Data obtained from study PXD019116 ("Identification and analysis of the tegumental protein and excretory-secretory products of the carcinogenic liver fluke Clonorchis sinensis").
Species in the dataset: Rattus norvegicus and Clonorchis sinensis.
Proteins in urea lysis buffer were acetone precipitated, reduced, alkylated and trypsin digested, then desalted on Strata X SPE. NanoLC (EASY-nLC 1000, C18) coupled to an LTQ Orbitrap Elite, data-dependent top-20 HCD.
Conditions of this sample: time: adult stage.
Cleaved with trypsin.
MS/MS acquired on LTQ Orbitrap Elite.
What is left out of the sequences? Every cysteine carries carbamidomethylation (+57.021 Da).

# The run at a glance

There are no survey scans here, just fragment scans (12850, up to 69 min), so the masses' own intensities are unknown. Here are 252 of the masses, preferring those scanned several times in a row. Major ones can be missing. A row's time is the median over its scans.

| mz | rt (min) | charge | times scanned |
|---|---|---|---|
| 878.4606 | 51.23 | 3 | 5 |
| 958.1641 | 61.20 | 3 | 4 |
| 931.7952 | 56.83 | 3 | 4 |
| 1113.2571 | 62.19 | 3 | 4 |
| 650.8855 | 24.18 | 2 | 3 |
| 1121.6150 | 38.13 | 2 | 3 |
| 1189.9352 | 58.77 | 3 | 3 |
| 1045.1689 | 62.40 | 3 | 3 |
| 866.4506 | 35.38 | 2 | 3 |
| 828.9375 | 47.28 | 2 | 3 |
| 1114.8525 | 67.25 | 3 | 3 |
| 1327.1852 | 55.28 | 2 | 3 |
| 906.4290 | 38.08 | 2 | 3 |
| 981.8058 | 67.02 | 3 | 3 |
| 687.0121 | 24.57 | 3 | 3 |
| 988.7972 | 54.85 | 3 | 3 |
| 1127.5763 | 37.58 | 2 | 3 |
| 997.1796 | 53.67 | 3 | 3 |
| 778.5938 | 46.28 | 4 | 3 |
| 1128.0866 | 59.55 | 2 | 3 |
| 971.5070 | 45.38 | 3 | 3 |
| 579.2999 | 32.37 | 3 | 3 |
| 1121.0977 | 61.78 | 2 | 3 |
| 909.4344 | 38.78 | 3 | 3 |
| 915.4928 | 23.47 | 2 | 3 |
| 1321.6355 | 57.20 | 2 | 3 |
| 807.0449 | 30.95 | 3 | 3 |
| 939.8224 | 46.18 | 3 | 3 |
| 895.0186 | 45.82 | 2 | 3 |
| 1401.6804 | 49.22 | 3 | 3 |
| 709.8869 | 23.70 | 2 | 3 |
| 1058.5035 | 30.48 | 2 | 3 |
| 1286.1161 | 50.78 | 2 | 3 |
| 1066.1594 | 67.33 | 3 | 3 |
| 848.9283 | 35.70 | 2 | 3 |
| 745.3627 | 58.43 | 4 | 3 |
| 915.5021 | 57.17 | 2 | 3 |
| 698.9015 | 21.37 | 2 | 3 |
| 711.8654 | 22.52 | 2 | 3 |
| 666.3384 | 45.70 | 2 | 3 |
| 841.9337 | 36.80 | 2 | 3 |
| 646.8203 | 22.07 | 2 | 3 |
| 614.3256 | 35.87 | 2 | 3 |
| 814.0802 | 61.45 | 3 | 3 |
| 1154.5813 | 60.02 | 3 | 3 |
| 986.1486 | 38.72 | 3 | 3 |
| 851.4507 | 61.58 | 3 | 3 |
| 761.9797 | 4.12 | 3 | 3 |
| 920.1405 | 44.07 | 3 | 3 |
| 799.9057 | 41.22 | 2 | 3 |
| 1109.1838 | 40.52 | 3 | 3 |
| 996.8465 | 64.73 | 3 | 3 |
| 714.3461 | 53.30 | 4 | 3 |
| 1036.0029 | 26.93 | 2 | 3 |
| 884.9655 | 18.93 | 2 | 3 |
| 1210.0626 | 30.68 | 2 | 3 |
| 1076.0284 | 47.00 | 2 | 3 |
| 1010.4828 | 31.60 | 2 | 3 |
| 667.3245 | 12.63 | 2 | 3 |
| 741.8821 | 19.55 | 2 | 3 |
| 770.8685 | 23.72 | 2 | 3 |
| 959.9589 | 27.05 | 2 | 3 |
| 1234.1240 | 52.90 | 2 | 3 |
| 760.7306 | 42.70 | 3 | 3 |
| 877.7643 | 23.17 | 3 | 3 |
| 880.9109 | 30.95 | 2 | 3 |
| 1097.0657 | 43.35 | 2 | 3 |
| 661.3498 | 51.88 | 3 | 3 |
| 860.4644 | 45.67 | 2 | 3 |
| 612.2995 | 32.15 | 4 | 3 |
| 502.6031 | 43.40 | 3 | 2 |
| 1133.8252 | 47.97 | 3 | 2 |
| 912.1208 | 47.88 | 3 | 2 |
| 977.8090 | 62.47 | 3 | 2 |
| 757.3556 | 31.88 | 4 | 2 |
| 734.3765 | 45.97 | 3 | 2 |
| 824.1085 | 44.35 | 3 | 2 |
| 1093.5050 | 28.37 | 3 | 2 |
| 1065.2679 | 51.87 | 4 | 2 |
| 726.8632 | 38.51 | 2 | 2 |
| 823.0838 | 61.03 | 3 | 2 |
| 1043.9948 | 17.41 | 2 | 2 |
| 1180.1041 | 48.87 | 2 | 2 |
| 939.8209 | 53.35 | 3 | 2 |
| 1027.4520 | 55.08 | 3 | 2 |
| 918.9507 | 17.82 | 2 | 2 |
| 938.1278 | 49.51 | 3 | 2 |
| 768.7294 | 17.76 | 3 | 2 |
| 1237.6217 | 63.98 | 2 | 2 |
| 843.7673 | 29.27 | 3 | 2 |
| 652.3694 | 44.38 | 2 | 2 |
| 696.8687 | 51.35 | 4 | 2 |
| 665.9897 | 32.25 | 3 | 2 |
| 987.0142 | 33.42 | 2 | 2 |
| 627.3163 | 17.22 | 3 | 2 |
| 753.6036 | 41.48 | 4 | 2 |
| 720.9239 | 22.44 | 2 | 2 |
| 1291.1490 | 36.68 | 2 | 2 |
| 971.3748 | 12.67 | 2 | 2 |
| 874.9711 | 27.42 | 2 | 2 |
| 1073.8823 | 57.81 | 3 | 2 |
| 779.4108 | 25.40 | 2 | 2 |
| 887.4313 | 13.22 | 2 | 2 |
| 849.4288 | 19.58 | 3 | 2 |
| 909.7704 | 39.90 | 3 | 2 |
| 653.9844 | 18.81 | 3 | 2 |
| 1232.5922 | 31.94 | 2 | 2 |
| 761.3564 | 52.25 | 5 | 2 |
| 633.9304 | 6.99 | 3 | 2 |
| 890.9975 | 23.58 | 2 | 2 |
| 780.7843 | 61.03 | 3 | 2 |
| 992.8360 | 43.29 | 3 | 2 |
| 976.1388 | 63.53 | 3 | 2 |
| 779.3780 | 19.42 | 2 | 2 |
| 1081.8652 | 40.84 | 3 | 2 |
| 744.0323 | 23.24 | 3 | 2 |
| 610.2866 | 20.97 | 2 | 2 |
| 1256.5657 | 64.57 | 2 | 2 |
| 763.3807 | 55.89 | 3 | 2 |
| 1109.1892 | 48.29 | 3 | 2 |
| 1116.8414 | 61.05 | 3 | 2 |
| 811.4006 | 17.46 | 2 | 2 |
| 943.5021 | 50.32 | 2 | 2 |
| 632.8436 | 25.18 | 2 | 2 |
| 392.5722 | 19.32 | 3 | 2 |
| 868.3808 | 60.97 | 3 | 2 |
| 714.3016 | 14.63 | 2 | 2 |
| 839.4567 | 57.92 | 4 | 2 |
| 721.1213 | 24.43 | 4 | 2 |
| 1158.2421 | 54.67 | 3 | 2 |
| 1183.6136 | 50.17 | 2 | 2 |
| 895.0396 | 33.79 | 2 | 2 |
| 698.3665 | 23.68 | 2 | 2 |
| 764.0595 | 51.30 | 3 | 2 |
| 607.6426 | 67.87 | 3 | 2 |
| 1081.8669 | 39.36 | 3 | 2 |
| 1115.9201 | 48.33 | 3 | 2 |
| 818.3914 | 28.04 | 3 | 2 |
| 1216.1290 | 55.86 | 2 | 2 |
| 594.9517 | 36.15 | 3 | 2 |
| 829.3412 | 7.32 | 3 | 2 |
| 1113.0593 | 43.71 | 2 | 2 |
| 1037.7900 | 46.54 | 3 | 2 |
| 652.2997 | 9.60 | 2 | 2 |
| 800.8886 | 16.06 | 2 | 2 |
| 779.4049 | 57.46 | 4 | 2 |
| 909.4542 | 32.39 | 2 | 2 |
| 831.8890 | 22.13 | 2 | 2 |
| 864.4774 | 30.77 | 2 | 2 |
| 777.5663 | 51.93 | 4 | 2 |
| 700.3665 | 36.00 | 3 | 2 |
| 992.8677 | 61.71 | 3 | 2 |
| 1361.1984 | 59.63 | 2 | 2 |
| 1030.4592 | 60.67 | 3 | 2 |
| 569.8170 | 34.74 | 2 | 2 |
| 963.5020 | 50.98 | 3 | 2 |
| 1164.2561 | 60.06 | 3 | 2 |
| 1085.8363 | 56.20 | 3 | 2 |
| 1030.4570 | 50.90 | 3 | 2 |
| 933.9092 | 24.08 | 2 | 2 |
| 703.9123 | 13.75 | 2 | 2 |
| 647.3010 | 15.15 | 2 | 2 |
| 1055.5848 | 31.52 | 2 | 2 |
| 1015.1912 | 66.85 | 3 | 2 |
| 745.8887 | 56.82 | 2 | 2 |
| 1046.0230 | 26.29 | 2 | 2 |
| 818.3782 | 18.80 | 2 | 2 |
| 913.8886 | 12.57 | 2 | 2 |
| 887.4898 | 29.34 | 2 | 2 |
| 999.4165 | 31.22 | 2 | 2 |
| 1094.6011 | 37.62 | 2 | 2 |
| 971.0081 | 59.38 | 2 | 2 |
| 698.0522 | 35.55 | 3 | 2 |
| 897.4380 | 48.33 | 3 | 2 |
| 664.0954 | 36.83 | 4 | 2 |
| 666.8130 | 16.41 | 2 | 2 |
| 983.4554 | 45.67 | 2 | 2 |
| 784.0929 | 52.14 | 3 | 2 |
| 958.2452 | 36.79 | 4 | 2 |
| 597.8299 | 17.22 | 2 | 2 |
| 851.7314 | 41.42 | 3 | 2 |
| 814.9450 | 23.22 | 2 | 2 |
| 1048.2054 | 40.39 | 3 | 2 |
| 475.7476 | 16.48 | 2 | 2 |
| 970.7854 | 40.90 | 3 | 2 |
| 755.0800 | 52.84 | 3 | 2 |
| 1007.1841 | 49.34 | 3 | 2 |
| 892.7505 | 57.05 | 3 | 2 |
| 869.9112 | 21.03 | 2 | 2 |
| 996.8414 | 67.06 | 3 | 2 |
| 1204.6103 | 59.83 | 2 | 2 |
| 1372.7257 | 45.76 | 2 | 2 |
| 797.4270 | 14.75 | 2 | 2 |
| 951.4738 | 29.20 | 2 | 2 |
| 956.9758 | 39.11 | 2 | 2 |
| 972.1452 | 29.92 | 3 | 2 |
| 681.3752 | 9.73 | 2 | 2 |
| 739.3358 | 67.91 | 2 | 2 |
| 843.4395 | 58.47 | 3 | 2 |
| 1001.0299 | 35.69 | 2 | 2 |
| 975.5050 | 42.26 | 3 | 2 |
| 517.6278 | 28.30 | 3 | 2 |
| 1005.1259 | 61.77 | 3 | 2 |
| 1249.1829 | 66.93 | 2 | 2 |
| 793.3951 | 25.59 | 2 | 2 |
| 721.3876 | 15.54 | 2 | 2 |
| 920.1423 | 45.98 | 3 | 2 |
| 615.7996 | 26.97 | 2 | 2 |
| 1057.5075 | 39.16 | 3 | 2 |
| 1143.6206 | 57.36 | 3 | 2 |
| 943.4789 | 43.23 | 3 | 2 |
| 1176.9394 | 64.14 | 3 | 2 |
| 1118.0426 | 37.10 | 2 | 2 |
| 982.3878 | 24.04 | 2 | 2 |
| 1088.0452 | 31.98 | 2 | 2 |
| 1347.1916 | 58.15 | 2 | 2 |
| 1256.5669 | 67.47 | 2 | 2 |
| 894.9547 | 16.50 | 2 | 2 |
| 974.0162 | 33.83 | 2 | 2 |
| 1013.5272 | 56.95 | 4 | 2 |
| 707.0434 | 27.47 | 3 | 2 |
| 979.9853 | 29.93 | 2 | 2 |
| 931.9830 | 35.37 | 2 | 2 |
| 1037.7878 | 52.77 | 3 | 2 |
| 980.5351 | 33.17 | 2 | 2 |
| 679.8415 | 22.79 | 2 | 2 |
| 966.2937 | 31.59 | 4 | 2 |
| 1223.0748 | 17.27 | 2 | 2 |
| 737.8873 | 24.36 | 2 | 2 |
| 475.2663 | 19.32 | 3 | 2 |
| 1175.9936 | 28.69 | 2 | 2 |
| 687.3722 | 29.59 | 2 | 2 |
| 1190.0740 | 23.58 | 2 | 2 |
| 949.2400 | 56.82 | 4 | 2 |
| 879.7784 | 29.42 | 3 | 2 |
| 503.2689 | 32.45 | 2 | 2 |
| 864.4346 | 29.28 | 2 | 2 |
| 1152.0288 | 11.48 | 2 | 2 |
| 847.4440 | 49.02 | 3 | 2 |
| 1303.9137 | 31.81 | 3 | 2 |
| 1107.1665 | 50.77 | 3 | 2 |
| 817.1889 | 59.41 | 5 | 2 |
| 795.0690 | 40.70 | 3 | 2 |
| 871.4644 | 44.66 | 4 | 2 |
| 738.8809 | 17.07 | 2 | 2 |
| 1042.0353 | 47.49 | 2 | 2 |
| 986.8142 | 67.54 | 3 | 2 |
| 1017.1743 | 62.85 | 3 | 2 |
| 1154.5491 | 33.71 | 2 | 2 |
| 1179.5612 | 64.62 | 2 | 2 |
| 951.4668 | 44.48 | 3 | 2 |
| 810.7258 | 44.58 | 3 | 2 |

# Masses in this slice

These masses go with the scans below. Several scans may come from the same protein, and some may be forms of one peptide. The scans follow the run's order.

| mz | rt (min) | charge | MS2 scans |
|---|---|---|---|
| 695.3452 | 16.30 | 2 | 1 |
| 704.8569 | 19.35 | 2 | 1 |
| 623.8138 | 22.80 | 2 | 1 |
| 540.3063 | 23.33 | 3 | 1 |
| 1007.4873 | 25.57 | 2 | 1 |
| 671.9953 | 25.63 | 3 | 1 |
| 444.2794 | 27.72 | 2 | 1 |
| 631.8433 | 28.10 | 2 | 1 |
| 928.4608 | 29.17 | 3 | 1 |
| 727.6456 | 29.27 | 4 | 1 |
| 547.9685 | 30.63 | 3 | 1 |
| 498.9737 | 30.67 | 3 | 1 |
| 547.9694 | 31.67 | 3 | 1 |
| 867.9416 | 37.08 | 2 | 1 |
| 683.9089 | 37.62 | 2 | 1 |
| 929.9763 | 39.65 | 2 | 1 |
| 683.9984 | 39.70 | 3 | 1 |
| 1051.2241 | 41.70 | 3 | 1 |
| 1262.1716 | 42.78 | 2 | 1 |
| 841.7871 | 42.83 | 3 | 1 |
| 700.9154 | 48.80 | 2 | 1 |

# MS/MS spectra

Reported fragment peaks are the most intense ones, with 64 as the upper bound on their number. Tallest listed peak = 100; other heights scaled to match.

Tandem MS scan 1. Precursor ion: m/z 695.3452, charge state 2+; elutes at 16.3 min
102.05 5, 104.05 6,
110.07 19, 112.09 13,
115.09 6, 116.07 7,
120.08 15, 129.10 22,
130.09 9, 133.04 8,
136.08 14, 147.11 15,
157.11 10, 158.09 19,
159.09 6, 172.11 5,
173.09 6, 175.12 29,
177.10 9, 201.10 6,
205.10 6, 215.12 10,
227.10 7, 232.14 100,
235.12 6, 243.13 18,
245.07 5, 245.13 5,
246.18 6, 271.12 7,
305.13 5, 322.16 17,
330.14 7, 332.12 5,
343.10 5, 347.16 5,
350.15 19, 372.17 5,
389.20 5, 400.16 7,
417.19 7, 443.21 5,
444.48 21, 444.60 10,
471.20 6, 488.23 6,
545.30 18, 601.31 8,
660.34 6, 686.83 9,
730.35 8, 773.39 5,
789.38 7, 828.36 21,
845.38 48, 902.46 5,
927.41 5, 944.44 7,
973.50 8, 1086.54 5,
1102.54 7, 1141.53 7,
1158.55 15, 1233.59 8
Assignments: {"y1 +R": 175.12, "y2 +G": 232.14, "y3 +D": 347.16, "y5 +VV": 545.30, "y6 +D": 660.34, "y7 +E": 789.38, "y8 +I": 902.46, "y9 +A": 973.50, "y10 +E": 1102.54, "y11 +M": 1233.59, "b3 +RME": 417.19, "b4 +A": 488.23, "b5 +I": 601.31, "b6 +E": 730.35, "b7 +D": 845.38, "b8 +V": 944.44, "b10 +VD": 1158.55, "y1-H2O": 157.11, "y1-NH3": 158.09, "y2-NH3": 215.12, "y3-NH3": 330.14, "y6-NH3^2": 322.16, "b2-NH3": 271.12, "b3-NH3": 400.16, "b4-NH3": 471.20, "b7-NH3": 828.36, "b10-NH3": 1141.53, "a3": 389.20, "precursor-NH3^2": 686.83, "int(ED)": 245.07, "int(MEA)": 332.12, "imm E": 102.05, "imm M": 104.05, "imm R-NH3": 112.09}
ID: RMEAIEDVVDGR
Confidence: 99%

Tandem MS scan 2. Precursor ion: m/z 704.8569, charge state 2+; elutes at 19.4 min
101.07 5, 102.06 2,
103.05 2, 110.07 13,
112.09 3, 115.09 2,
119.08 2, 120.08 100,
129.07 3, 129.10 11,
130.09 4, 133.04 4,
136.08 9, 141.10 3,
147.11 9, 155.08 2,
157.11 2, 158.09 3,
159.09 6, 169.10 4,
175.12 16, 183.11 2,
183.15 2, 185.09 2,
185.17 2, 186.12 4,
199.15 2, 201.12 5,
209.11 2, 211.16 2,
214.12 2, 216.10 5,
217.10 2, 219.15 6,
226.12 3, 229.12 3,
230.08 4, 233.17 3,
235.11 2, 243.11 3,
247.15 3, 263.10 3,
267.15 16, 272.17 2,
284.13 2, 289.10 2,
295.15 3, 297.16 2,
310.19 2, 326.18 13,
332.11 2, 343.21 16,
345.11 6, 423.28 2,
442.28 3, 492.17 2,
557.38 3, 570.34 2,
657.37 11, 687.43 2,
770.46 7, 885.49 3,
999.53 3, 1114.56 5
Assignments: {"y1 +R": 175.12, "y3 +PA": 343.21, "y4 +V": 442.28, "y5 +Q": 570.34, "y6 +S": 657.37, "y7 +I": 770.46, "y8 +D": 885.49, "y9 +N": 999.53, "y10 +D": 1114.56, "b2 +FF": 295.15, "y1-H2O": 157.11, "y1-NH3": 158.09, "y3-NH3": 326.18, "a2": 267.15, "int(PA-CO)": 141.10, "int(PA)": 169.10, "int(IS-H2O)": 183.11, "int(IS)": 201.12, "int(SQ)": 216.10, "int(DN)": 230.08, "int(FD)": 263.10, "int(DND)": 345.11, "int(FDND)": 492.17, "imm Q": 101.07, "imm R-NH3": 112.09, "imm F": 120.08}
ID: FFDNDISQVPAR
Confidence: 99%

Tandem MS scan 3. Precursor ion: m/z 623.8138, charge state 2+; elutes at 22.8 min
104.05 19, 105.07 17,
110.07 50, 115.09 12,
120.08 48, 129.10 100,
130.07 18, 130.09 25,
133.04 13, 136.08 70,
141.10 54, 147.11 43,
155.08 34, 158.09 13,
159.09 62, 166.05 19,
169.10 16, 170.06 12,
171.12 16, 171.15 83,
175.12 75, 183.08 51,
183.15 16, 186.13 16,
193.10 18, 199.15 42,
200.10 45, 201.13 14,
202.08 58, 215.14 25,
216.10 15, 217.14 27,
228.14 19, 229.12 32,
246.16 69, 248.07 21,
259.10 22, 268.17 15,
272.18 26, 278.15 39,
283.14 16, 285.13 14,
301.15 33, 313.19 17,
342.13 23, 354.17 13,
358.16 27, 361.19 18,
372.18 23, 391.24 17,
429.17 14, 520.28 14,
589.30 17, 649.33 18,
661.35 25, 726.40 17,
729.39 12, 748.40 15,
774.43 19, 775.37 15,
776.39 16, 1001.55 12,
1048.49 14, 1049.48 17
Assignments: {"y1 +R": 175.12, "y2 +A": 246.16, "y3 +D": 361.19, "y5 +LD": 589.30, "y6 +W": 775.37, "y9 +ASD": 1048.49, "b2 +VV": 199.15, "y1-NH3": 158.09, "a2": 171.15, "imm W": 159.09}
ID: VVASDWLDDAR
Confidence: 99%

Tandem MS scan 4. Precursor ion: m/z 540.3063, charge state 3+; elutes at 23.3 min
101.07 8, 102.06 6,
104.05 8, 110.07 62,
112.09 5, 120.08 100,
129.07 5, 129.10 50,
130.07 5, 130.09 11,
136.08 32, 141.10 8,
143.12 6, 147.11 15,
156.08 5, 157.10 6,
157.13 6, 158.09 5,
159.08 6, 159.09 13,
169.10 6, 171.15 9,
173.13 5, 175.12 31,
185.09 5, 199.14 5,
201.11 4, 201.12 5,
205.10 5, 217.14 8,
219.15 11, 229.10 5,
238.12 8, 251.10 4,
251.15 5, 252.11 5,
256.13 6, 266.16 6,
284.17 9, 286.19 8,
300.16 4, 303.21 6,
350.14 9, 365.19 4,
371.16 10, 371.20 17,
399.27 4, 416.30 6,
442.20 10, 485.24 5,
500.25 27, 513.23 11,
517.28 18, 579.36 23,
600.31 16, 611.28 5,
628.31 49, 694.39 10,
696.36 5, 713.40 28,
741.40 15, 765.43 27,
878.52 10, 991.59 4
Assignments: {"y1 +R": 175.12, "y2 +K": 303.21, "y3 +L": 416.30, "y4 +Y": 579.36, "y5 +D": 694.39, "y6 +A": 765.43, "y7 +I": 878.52, "y8 +L": 991.59, "b3 +RVD": 371.20, "b4 +E": 500.25, "b5 +Q": 628.31, "b6 +L": 741.40, "y1-NH3": 158.09, "y2-NH3": 286.19, "y3-NH3": 399.27, "b5-NH3": 611.28, "a5": 600.31, "a6": 713.40, "int(IAD)": 300.16, "int(ADY)": 350.14, "imm Q": 101.07, "imm E": 102.06, "imm R-NH3": 112.09, "imm Y": 136.08}
ID: RVDEQLIADYLKR
Confidence: 99%

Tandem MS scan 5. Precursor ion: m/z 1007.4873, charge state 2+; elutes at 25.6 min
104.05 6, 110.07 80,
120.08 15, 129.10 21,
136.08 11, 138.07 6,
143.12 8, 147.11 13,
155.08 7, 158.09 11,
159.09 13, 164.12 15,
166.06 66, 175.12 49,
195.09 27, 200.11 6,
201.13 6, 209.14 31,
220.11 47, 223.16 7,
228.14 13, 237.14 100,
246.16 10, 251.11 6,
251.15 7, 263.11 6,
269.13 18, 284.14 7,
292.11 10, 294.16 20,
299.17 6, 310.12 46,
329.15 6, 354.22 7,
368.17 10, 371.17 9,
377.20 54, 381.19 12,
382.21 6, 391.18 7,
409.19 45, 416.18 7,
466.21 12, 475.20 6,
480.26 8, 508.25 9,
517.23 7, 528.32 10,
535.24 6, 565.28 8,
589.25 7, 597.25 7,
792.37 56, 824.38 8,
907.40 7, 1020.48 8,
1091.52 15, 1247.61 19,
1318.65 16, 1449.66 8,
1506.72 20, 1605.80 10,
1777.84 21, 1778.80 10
Assignments: {"y1 +R": 175.12, "y2 +A": 246.16, "y3 +M": 377.20, "y7": 792.37, "y8 +D": 907.40, "y9 +I": 1020.48, "y10 +A": 1091.52, "y12 +GV": 1247.61, "y13 +A": 1318.65, "y15 +GM": 1506.72, "y16 +V": 1605.80, "y18 +GD": 1777.84, "b2 +VH": 237.14, "b3 +G": 294.16, "b4 +D": 409.19, "b5 +V": 508.25, "b6 +G": 565.28, "b9 +MAG": 824.38, "y1-NH3": 158.09, "y4-NH3": 475.20, "y5-NH3": 589.25, "b4-H2O": 391.18, "a2": 209.14, "a4": 381.19, "a5": 480.26, "int(HG)": 195.09, "int(AGV)": 228.14, "int(AGVA)": 299.17, "int(HGD)": 310.12, "int(VND)": 329.15, "imm M": 104.05, "imm H": 110.07}
ID: VHGDVGMAGVAIDSVNDMAR
Confidence: 99%

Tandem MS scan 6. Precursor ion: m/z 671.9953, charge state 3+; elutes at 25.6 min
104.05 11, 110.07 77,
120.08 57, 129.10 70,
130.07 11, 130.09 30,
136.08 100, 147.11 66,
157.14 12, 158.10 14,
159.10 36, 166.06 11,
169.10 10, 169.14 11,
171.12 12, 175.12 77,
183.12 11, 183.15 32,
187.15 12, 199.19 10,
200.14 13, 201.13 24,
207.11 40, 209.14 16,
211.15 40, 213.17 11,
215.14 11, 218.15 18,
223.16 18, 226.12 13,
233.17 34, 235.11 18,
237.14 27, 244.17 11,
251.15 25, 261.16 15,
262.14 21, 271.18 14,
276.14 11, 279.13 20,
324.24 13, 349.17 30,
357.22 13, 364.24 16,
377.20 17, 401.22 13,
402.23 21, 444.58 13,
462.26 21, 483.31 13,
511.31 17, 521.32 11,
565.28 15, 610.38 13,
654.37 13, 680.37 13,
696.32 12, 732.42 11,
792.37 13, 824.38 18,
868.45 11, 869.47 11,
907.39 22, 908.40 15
The same neutral mass as scan 5, at another charge and at about the same time. Shared peaks include that scan's b2, b6, b9, y1, y3, y7 and y8.
Assignments: {"y1 +R": 175.12, "y3 +MA": 377.20, "y7": 792.37, "y8 +D": 907.39, "b2 +VH": 237.14, "b6": 565.28, "b7 +M": 696.32, "b9 +AG": 824.38, "y1-NH3": 158.10, "b3-H2O": 276.14, "a2": 209.14, "imm M": 104.05, "imm H": 110.07}
ID: VHGDVGMAGVAIDSVNDMAR
Confidence: 90%

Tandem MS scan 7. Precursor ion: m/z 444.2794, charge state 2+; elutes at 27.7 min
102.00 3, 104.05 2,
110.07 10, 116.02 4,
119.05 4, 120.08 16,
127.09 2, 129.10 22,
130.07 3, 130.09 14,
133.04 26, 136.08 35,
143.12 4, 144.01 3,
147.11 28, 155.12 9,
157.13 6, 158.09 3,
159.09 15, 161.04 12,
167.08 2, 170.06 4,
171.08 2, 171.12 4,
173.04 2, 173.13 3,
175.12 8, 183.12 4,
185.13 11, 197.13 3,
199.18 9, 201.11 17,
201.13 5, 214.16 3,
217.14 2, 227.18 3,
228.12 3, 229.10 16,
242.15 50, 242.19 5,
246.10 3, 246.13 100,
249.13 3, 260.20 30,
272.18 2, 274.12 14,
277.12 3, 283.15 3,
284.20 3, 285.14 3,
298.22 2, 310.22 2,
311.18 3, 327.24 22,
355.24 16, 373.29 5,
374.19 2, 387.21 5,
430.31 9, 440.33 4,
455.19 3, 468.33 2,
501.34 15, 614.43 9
Assignments: {"y1 +K": 147.11, "y2 +L": 260.20, "y3 +L": 373.29, "y4 +Q": 501.34, "y5 +L": 614.43, "b2 +CL": 274.12, "b3 +L": 387.21, "y1-H2O": 129.10, "y1-NH3": 130.09, "y2-H2O": 242.19, "a1": 133.04, "a2": 246.13, "int(LLQ)": 355.24}
ID: CLLQLLK
Confidence: 80%

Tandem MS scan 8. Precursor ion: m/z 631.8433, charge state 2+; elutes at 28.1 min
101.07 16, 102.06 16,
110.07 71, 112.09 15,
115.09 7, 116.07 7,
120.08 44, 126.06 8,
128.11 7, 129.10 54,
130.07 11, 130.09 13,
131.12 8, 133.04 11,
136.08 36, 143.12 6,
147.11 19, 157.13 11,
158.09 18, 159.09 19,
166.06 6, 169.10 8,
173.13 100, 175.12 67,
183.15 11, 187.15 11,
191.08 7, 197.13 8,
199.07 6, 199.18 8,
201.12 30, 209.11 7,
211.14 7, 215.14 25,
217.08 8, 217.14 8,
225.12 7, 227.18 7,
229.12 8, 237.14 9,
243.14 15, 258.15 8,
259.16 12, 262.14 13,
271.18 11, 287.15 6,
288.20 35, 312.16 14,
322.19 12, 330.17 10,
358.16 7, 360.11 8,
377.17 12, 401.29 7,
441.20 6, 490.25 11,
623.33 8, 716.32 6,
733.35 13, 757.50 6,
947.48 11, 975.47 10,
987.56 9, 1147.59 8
Assignments: {"y1 +R": 175.12, "y2 +L": 288.20, "b5": 733.35, "b7 +LE": 975.47, "y1-NH3": 158.09, "y2-NH3": 271.18, "b2-NH3": 287.15, "b5-NH3": 716.32, "b5-H2O^2": 358.16, "a7": 947.48, "precursor-NH3^2": 623.33, "imm E": 102.06, "imm R-NH3": 112.09, "imm F": 120.08, "imm W": 159.09}
ID: RFNWELELR
Confidence: 50%
Not ruled out: TVELDTLLDDK selected as M+1, 30%
More than one sequence is compatible with the scan.

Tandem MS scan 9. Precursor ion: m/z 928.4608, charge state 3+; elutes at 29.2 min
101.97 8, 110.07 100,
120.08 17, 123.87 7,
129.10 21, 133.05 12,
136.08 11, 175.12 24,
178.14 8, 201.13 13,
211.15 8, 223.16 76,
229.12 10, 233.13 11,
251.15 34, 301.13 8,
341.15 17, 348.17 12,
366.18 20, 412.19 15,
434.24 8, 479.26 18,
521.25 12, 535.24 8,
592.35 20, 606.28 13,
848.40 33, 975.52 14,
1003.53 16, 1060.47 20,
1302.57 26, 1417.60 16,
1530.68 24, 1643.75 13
Assignments: {"y1 +R": 175.12, "y4 +ECA": 535.24, "y5 +A": 606.28, "y7 +LE": 848.40, "y9 +PD": 1060.47, "y12 +GNA": 1302.57, "y13 +D": 1417.60, "y14 +L": 1530.68, "y15 +I": 1643.75, "b2 +HI": 251.15, "b3 +D": 366.18, "b4 +I": 479.26, "b5 +L": 592.35, "b9": 1003.53, "b3-H2O": 348.17, "a2": 223.16, "int(ID-CO)": 201.13, "int(LP)": 211.15, "int(ID)": 229.12, "int(PEN)": 341.15, "int(PENA)": 412.19, "imm H": 110.07, "imm C(cam)": 133.05}
ID: HIDILPENAHILDGNAPDLEAECAR
Confidence: 99%

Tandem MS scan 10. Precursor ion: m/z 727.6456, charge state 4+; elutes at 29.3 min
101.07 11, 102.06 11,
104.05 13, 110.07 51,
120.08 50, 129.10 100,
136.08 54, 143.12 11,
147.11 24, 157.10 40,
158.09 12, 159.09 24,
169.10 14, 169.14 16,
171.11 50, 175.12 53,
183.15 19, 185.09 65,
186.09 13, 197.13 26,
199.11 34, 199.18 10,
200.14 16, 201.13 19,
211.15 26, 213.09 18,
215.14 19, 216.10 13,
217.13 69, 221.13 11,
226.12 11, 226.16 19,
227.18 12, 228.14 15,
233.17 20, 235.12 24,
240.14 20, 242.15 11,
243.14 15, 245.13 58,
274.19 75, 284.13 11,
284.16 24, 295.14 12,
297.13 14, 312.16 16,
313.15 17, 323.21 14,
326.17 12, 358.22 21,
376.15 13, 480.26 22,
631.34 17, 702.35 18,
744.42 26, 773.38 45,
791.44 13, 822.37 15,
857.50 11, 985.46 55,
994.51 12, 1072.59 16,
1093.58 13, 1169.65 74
Assignments: {"y1 +R": 175.12, "y2 +V": 274.19, "y6": 702.35, "y7 +A": 773.38, "y9 +PD": 985.46, "b2 +TP": 199.11, "y1-NH3": 158.09, "a2": 171.11, "int(PDA)": 284.13, "int(PPK)": 323.21, "int(LPF)": 358.22, "imm E": 102.06, "imm F": 120.08}
ID: TPPKPITGDSVLPFLTEKPDAPTDDVR selected as M+1
Confidence: 90%

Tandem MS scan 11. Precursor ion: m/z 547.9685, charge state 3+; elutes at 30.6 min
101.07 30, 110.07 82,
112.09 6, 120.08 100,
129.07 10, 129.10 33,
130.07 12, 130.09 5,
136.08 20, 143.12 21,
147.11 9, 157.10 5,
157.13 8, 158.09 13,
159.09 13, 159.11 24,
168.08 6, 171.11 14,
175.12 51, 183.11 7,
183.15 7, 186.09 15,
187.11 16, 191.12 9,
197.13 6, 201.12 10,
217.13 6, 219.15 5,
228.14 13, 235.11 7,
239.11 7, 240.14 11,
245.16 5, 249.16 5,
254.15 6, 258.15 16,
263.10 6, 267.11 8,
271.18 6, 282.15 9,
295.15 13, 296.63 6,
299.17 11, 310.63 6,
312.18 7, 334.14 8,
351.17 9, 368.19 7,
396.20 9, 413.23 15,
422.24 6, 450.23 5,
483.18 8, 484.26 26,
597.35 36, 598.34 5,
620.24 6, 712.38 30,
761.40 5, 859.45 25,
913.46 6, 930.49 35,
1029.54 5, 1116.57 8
Assignments: {"y1 +R": 175.12, "y2 +H": 312.18, "y3 +T": 413.23, "y4 +A": 484.26, "y5 +L": 597.35, "y5^2": 299.17, "y6 +D": 712.38, "y7 +F": 859.45, "y9 +VA": 1029.54, "y10 +S": 1116.57, "b2 +AG": 129.07, "b3 +V": 228.14, "y1-NH3": 158.09, "y2-NH3": 295.15, "y3-NH3": 396.20, "y8-NH3": 913.46, "a2": 101.07, "int(GV-CO)": 129.10, "int(GL-CO)": 143.12, "int(GV)": 157.10, "int(SV-CO)": 159.11, "int(GL)": 171.11, "int(LS-H2O)": 183.11, "int(QG)": 186.09, "int(SV)": 187.11, "int(LS)": 201.12, "int(FD-CO)": 235.11, "int(TH)": 239.11, "int(GLS-H2O)": 240.14, "int(GLS)": 258.15, "int(FD)": 263.10, "int(AFD)": 334.14, "imm H": 110.07, "imm R-NH3": 112.09, "imm F": 120.08}
ID: AGVQGLSVAFDLATHR
Confidence: 99%

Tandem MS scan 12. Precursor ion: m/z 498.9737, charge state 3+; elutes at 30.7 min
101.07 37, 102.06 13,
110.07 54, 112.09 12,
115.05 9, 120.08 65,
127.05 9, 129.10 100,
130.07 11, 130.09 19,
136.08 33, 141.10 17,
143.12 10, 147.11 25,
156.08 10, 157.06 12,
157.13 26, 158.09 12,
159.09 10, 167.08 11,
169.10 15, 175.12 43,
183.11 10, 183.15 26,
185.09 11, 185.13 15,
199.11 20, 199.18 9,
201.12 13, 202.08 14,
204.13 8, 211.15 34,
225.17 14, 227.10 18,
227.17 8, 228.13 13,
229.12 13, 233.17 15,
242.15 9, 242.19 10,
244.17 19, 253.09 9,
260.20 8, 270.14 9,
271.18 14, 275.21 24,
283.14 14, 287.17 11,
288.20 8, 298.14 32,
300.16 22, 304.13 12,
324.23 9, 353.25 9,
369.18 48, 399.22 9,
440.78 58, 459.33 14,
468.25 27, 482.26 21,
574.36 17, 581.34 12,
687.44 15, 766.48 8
Assignments: {"y1 +K": 147.11, "y2 +K": 275.21, "y4 +AI": 459.33, "y5 +D": 574.36, "y6 +L": 687.44, "b2 +IP": 211.15, "b5 +EAA": 482.26, "b6 +V": 581.34, "y1-H2O": 129.10, "y1-NH3": 130.09, "a2": 183.15, "imm Q": 101.07, "imm E": 102.06}
ID: IPEAAVQVLDAIKK
Confidence: 98%

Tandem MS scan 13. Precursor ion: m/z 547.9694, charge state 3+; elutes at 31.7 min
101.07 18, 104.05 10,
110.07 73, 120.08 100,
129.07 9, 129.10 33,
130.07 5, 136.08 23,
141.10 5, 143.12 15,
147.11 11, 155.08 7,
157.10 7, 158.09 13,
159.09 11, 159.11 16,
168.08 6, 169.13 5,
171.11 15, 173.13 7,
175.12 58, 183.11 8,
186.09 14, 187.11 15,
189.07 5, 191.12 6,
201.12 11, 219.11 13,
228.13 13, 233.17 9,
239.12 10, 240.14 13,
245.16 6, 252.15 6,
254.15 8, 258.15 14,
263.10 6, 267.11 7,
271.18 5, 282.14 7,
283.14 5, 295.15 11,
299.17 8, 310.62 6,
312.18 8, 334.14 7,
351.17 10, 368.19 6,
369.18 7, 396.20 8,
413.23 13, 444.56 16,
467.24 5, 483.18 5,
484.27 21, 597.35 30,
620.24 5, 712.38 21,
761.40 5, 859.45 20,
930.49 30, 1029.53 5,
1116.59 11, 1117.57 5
The same precursor as scan 11. Recurring here: that scan's y2, y3, y4, y5, y5^2, y6, y7 and y10.
Assignments: {"y1 +R": 175.12, "y2 +H": 312.18, "y3 +T": 413.23, "y4 +A": 484.27, "y5 +L": 597.35, "y5^2": 299.17, "y6 +D": 712.38, "y7 +F": 859.45, "y8 +A": 930.49, "y10 +SV": 1116.59, "b2 +AG": 129.07, "b3 +V": 228.13, "y1-NH3": 158.09, "y2-NH3": 295.15, "y3-NH3": 396.20, "y4-NH3": 467.24, "a2": 101.07, "int(GV-CO)": 129.10, "int(GL-CO)": 143.12, "int(GV)": 157.10, "int(SV-CO)": 159.11, "int(GL)": 171.11, "int(LS-CO)": 173.13, "int(LS-H2O)": 183.11, "int(QG)": 186.09, "int(SV)": 187.11, "int(AF-CO)": 191.12, "int(LS)": 201.12, "int(AF)": 219.11, "int(TH)": 239.12, "int(GLS-H2O)": 240.14, "int(GLS)": 258.15, "int(FD)": 263.10, "int(AFD)": 334.14, "imm H": 110.07, "imm F": 120.08}
ID: AGVQGLSVAFDLATHR
Confidence: 99%

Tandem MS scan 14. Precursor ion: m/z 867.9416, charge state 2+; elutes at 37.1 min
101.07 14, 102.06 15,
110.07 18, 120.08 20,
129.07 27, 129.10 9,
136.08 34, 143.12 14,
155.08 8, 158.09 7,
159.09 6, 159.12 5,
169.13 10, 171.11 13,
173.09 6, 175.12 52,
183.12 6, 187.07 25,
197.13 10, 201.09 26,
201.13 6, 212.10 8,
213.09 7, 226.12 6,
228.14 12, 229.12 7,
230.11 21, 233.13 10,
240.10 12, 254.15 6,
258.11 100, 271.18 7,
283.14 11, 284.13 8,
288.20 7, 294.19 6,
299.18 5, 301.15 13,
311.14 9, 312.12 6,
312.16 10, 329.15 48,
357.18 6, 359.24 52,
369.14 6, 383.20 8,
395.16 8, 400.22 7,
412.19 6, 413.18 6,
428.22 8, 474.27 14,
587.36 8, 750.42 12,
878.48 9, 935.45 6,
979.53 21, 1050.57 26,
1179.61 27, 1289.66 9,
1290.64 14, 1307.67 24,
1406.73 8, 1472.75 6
Assignments: {"y1 +R": 175.12, "y2 +L": 288.20, "y3 +A": 359.24, "y4 +D": 474.27, "y5 +L": 587.36, "y6 +Y": 750.42, "y7 +Q": 878.48, "y8 +T": 979.53, "y9 +A": 1050.57, "y10 +E": 1179.61, "y11 +Q": 1307.67, "y12 +V": 1406.73, "b2 +AG": 129.07, "b3 +E": 258.11, "b4 +A": 329.15, "b5 +V": 428.22, "y1-NH3": 158.09, "y2-NH3": 271.18, "y11-H2O": 1289.66, "y11-NH3": 1290.64, "b3-H2O": 240.10, "b4-H2O": 311.14, "a2": 101.07, "a3": 230.11, "a4": 301.15, "a5": 400.22, "int(AV-CO)": 143.12, "int(AT-H2O)": 155.08, "int(AV)": 171.11, "int(AT)": 173.09, "int(GE)": 187.07, "int(EA)": 201.09, "int(LD-CO)": 201.13, "int(VQ)": 228.14, "int(LD)": 229.12, "int(AVQ)": 299.18, "imm E": 102.06, "imm Y": 136.08}
ID: AGEAVQEATQYLDALR
Confidence: 99%

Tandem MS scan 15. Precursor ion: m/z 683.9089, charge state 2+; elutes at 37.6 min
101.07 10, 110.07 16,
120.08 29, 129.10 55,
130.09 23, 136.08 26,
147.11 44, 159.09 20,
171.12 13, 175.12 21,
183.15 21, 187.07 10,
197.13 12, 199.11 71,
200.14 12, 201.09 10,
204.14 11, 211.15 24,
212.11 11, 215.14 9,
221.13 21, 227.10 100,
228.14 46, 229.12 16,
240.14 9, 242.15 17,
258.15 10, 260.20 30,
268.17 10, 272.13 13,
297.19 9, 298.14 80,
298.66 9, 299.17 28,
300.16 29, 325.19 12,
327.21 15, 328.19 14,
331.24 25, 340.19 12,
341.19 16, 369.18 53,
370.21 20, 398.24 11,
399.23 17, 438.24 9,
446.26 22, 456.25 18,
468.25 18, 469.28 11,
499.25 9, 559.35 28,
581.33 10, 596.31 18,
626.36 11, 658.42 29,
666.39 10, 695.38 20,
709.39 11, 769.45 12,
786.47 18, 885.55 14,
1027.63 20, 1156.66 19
Compared with scan 12, the neutral mass is about 128.10 Da lighter. The peaks in common include scan 12's b2, b6 and y1. Moved by the same mass: scan 12's y4 to 331.24 (y3 here), y5 to 446.26 (y4 here), y6 to 559.35 (y5 here).
Assignments: {"y1 +K": 147.11, "y2 +I": 260.20, "y3 +A": 331.24, "y4 +D": 446.26, "y5 +L": 559.35, "y6 +V": 658.42, "y7 +Q": 786.47, "y8 +V": 885.55, "y10 +AA": 1027.63, "y11 +E": 1156.66, "b2 +IP": 211.15, "b3 +E": 340.19, "b6 +AAV": 581.33, "b7 +Q": 709.39, "y1-H2O": 129.10, "y1-NH3": 130.09, "y7-NH3": 769.45, "a2": 183.15, "int(AAV)": 242.15, "int(EAA)": 272.13, "int(PEA)": 298.14, "int(AVQ)": 299.17, "int(LDA)": 300.16, "int(VQV)": 327.21, "int(VLD)": 328.19, "int(PEAA)": 369.18, "int(AAVQ)": 370.21, "int(AVQV)": 398.24, "int(VLDA)": 399.23, "int(QVLD)": 456.25, "int(PEAAV)": 468.25, "int(PEAAVQ)": 596.31, "imm Q": 101.07}
ID: IPEAAVQVLDAIK
Confidence: 99%

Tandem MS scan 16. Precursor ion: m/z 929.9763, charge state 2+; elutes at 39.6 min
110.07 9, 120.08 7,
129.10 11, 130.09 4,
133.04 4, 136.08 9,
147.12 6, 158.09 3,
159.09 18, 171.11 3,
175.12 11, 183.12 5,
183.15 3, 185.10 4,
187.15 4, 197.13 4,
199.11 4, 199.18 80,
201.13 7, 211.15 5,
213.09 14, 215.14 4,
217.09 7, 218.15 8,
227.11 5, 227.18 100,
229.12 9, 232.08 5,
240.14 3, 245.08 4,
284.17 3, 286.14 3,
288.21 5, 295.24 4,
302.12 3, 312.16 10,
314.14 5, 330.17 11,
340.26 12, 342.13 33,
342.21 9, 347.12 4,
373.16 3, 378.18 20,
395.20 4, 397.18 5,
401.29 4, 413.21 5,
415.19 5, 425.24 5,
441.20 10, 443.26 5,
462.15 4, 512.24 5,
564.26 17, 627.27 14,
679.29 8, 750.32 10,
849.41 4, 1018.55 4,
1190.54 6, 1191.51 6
Assignments: {"y1 +K": 147.12, "y2 +A": 218.15, "y3 +C": 378.18, "y4 +W": 564.26, "y5 +D": 679.29, "y6 +A": 750.32, "y7 +V": 849.41, "y10 +PDE": 1190.54, "b2 +LL": 227.18, "b3 +I": 340.26, "y1-H2O": 129.10, "y1-NH3": 130.09, "y2-NH3": 201.13, "a2": 199.18, "int(VA)": 171.11, "int(PD-CO)": 185.10, "int(TP)": 199.11, "int(PD)": 213.09, "int(DT)": 217.09, "int(LD)": 229.12, "int(CA)": 232.08, "int(DE)": 245.08, "int(DW)": 302.12, "int(LDT-H2O)": 312.16, "int(LDT)": 330.17, "int(PDE)": 342.13, "int(ILD)": 342.21, "int(WC)": 347.12, "int(ADW)": 373.16, "int(DEVA)": 415.19, "int(PDEV)": 441.20, "int(ILDT)": 443.26, "int(PDEVA)": 512.24, "int(PDEVAD)": 627.27, "imm C(cam)": 133.04, "imm W": 159.09}
ID: LLILDTPDEVADWCAK
Confidence: 99%

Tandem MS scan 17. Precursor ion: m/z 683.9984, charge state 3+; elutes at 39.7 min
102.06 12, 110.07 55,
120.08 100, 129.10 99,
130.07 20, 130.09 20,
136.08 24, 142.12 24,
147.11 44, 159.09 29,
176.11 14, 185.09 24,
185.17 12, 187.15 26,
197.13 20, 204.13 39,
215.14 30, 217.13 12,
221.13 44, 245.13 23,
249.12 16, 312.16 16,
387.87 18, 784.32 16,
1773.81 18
Assignments: no assignments
ID: unknown

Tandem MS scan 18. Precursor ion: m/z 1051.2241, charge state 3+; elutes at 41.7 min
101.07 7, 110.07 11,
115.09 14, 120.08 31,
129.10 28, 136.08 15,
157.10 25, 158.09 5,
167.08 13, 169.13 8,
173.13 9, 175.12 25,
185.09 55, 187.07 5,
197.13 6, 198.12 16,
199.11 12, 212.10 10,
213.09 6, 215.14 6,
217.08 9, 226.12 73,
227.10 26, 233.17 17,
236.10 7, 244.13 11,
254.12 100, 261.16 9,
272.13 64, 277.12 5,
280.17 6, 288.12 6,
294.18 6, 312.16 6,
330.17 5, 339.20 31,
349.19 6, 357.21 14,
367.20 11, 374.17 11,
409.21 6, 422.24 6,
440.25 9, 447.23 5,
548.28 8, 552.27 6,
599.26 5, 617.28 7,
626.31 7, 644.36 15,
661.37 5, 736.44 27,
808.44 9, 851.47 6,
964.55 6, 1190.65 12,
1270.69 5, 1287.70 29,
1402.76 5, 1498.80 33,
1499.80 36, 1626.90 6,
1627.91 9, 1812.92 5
Assignments: {"y1 +R": 175.12, "y6": 736.44, "y7 +D": 851.47, "y8 +L": 964.55, "y10 +PE": 1190.65, "y11 +P": 1287.70, "y11^2": 644.36, "y13 +PN": 1498.80, "y14 +K": 1626.90, "b2 +SP": 185.09, "b3 +S": 272.13, "y1-NH3": 158.09, "b2-H2O": 167.08, "b3-H2O": 254.12, "b4-H2O": 367.20, "a2": 157.10, "a3": 244.13, "int(GE)": 187.07, "int(LT-H2O)": 197.13, "int(PQ-CO)": 198.12, "int(PE-CO)": 199.11, "int(PN)": 212.10, "int(LT)": 215.14, "int(ES)": 217.08, "int(PQ)": 226.12, "int(PE)": 227.10, "int(TGE)": 288.12, "int(SEL-H2O)": 312.16, "int(SEL)": 330.17, "int(IPQ)": 339.20, "int(PQLT)": 440.25, "int(PPELD)": 552.27, "int(PQLTGE)": 626.31, "imm Q": 101.07, "imm F": 120.08, "y13 isotope": 1499.80}
ID: SPSIPQLTGESELADKPNPPELDTFSLLR
Confidence: 90%

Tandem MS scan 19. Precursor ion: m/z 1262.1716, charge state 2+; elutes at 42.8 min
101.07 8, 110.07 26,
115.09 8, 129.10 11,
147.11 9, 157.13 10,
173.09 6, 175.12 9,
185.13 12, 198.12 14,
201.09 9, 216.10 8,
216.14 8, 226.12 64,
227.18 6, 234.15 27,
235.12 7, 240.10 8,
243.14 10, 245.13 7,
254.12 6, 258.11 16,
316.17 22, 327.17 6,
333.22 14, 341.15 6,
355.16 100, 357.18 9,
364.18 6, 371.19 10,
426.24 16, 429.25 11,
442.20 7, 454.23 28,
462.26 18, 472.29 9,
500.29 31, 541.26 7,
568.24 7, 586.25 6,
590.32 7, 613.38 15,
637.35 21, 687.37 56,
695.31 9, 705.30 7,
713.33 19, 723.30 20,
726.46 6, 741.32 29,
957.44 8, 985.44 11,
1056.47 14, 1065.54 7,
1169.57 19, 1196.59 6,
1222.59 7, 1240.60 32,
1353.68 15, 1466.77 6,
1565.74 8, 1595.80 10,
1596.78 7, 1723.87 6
Assignments: {"y1 +K": 147.11, "y2 +S": 234.15, "y3 +V": 333.22, "y4 +E": 462.26, "y5 +Q": 590.32, "y6 +P": 687.37, "b2 +EA": 201.09, "b8": 741.32, "b10 +PF": 985.44, "b11 +A": 1056.47, "b12 +L": 1169.57, "b13 +A": 1240.60, "b14 +I": 1353.68, "b15 +L": 1466.77, "b16 +E": 1595.80, "b17 +Q": 1723.87, "y1-H2O": 129.10, "y2-H2O": 216.14, "b3-H2O": 254.12, "b4-H2O": 341.15, "b5-H2O": 442.20, "b7-H2O": 586.25, "b8-H2O": 723.30, "b13-H2O": 1222.59, "a2": 173.09, "a8": 713.33, "a10": 957.44, "int(PFA)": 316.17, "int(PQE)": 355.16, "int(QEV)": 357.18, "int(LEQ)": 371.19, "int(PFAL)": 429.25, "int(PQEV)": 454.23, "int(PFALA)": 500.29, "int(PQEVS)": 541.26, "int(PFALAI)": 613.38, "imm Q": 101.07, "imm H": 110.07}
ID: EAASTGSHPFALAILEQIPQEVSK
Confidence: 99%

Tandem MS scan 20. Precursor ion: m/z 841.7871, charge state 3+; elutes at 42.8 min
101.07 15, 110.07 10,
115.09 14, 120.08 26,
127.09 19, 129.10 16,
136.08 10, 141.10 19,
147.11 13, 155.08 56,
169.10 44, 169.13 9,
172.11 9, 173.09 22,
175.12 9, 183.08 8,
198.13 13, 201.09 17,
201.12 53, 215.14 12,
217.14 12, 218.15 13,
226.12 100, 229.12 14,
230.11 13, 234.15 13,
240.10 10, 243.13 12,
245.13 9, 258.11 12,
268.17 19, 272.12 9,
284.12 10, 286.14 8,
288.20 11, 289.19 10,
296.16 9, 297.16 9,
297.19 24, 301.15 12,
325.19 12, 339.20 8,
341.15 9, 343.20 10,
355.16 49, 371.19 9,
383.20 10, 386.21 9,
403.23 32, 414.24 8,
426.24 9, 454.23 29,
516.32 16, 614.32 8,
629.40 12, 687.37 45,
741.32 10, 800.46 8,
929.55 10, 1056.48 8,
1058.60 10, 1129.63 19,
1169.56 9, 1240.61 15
Same neutral mass as scan 19, at another charge and at about the same time. The peaks in common include scan 19's b2, b8, b11, b12, b13, y1, y2 and y6.
Assignments: {"y1 +K": 147.11, "y2 +S": 234.15, "y6": 687.37, "y7 +I": 800.46, "b2 +EA": 201.09, "b3 +A": 272.12, "b8": 741.32, "b11 +PFA": 1056.48, "b12 +L": 1169.56, "b13 +A": 1240.61, "y1-H2O": 129.10, "b2-H2O": 183.08, "b4-H2O": 341.15, "a2": 173.09, "int(AAS)": 230.11, "int(QIP)": 339.20, "int(PQE)": 355.16, "int(LEQ)": 371.19, "int(FALA)": 403.23, "int(PQEV)": 454.23, "imm Q": 101.07, "imm H": 110.07, "imm F": 120.08}
ID: EAASTGSHPFALAILEQIPQEVSK
Confidence: 90%

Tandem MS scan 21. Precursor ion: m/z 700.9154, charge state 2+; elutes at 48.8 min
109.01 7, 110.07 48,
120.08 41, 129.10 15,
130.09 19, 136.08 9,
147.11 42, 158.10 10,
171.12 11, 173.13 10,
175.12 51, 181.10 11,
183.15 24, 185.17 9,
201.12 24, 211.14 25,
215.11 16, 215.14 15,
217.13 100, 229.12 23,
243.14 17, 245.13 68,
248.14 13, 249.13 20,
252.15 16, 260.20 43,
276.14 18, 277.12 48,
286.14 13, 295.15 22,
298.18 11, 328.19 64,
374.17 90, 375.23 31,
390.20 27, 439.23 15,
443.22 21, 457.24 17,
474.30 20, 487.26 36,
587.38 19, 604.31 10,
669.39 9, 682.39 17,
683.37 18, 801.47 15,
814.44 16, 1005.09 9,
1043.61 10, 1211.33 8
Assignments: {"y1 +K": 147.11, "y2 +L": 260.20, "y3 +D": 375.23, "y4 +V": 474.30, "y5 +L": 587.38, "y7 +VD": 801.47, "y9 +EI": 1043.61, "b2 +IP": 211.14, "b4 +FE": 487.26, "b7 +IVD": 814.44, "y1-H2O": 129.10, "y1-NH3": 130.09, "a2": 183.15, "int(IVD)": 328.19, "int(PFE)": 374.17, "int(FEI)": 390.20, "imm F": 120.08}
ID: IPFEIVDLVDLK
Confidence: 99%

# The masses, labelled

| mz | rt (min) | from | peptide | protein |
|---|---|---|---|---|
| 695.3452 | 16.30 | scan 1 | RMEAIEDVVDGR | MICOS complex subunit MIC60 (H2KSP8) |
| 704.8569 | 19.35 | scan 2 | FFDNDISQVPAR | Glucosamine-6-phosphate isomerase (H2KQM1) |
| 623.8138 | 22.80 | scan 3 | VVASDWLDDAR | MICOS complex subunit MIC60 (H2KSP8) |
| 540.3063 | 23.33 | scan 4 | RVDEQLIADYLKR | MICOS complex subunit MIC60 (H2KSP8) |
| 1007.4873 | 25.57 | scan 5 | VHGDVGMAGVAIDSVNDMAR | methylmalonyl-CoA mutase (A0A3R7DP37) |
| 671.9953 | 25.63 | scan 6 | VHGDVGMAGVAIDSVNDMAR | methylmalonyl-CoA mutase (A0A3R7DP37) |
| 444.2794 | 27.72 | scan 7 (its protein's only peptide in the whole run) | CLLQLLK (uncertain) | Myo16, if the peptide is right (rests on one peptide) |
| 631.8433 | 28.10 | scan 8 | RFNWELELR (only a guess) | MICOS complex subunit MIC60 (H2KSP8), if the peptide is right |
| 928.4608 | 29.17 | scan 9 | HIDILPENAHILDGNAPDLEAECAR | Glucosamine-6-phosphate isomerase (H2KQM1) |
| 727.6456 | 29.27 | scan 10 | TPPKPITGDSVLPFLTEKPDAPTDDVR selected as M+1 | MICOS complex subunit MIC60 (H2KSP8) |
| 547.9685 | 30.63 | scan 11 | AGVQGLSVAFDLATHR | methylmalonyl-CoA mutase (A0A3R7DP37) |
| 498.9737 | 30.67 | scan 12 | IPEAAVQVLDAIKK | methylmalonyl-CoA mutase (A0A3R7DP37) |
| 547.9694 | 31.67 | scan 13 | AGVQGLSVAFDLATHR | methylmalonyl-CoA mutase (A0A3R7DP37) |
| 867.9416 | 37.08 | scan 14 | AGEAVQEATQYLDALR | MICOS complex subunit MIC60 (H2KSP8) |
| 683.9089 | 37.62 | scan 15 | IPEAAVQVLDAIK | methylmalonyl-CoA mutase (A0A3R7DP37) |
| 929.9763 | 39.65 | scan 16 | LLILDTPDEVADWCAK | Glucosamine-6-phosphate isomerase (H2KQM1) |
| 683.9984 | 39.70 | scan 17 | unassigned | - |
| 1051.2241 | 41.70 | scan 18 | SPSIPQLTGESELADKPNPPELDTFSLLR | MICOS complex subunit MIC60 (H2KSP8) |
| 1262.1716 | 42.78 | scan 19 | EAASTGSHPFALAILEQIPQEVSK | MICOS complex subunit MIC60 (H2KSP8) |
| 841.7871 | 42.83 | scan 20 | EAASTGSHPFALAILEQIPQEVSK | MICOS complex subunit MIC60 (H2KSP8) |
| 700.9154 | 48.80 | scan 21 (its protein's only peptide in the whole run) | IPFEIVDLVDLK | UDP-glucose 4-epimerase (A0A419Q6X1) (rests on one peptide) |

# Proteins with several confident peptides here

- Scans 1, 3, 4, 10, 14, 18, 19 and 20: 7 peptides of MICOS complex subunit MIC60 (CLF_109874, H2KSP8). These scans cover residues 140-166, 278-293, 422-434, 513-524, 577-600, 661-689 and 734-744 of its 772 residues. Scan 8 may belong here too.
- Scans 2, 9 and 16: 3 peptides of Glucosamine-6-phosphate isomerase (CLF_104259, H2KQM1). These scans cover residues 3-18, 96-120 and 173-184 of its 268 residues.
- Scans 5, 6, 11, 12, 13 and 15: 4 peptides of methylmalonyl-CoA mutase (CSKR_105640, A0A3R7DP37). These scans cover residues 114-129, 138-157 and 716-729 of its 734 residues.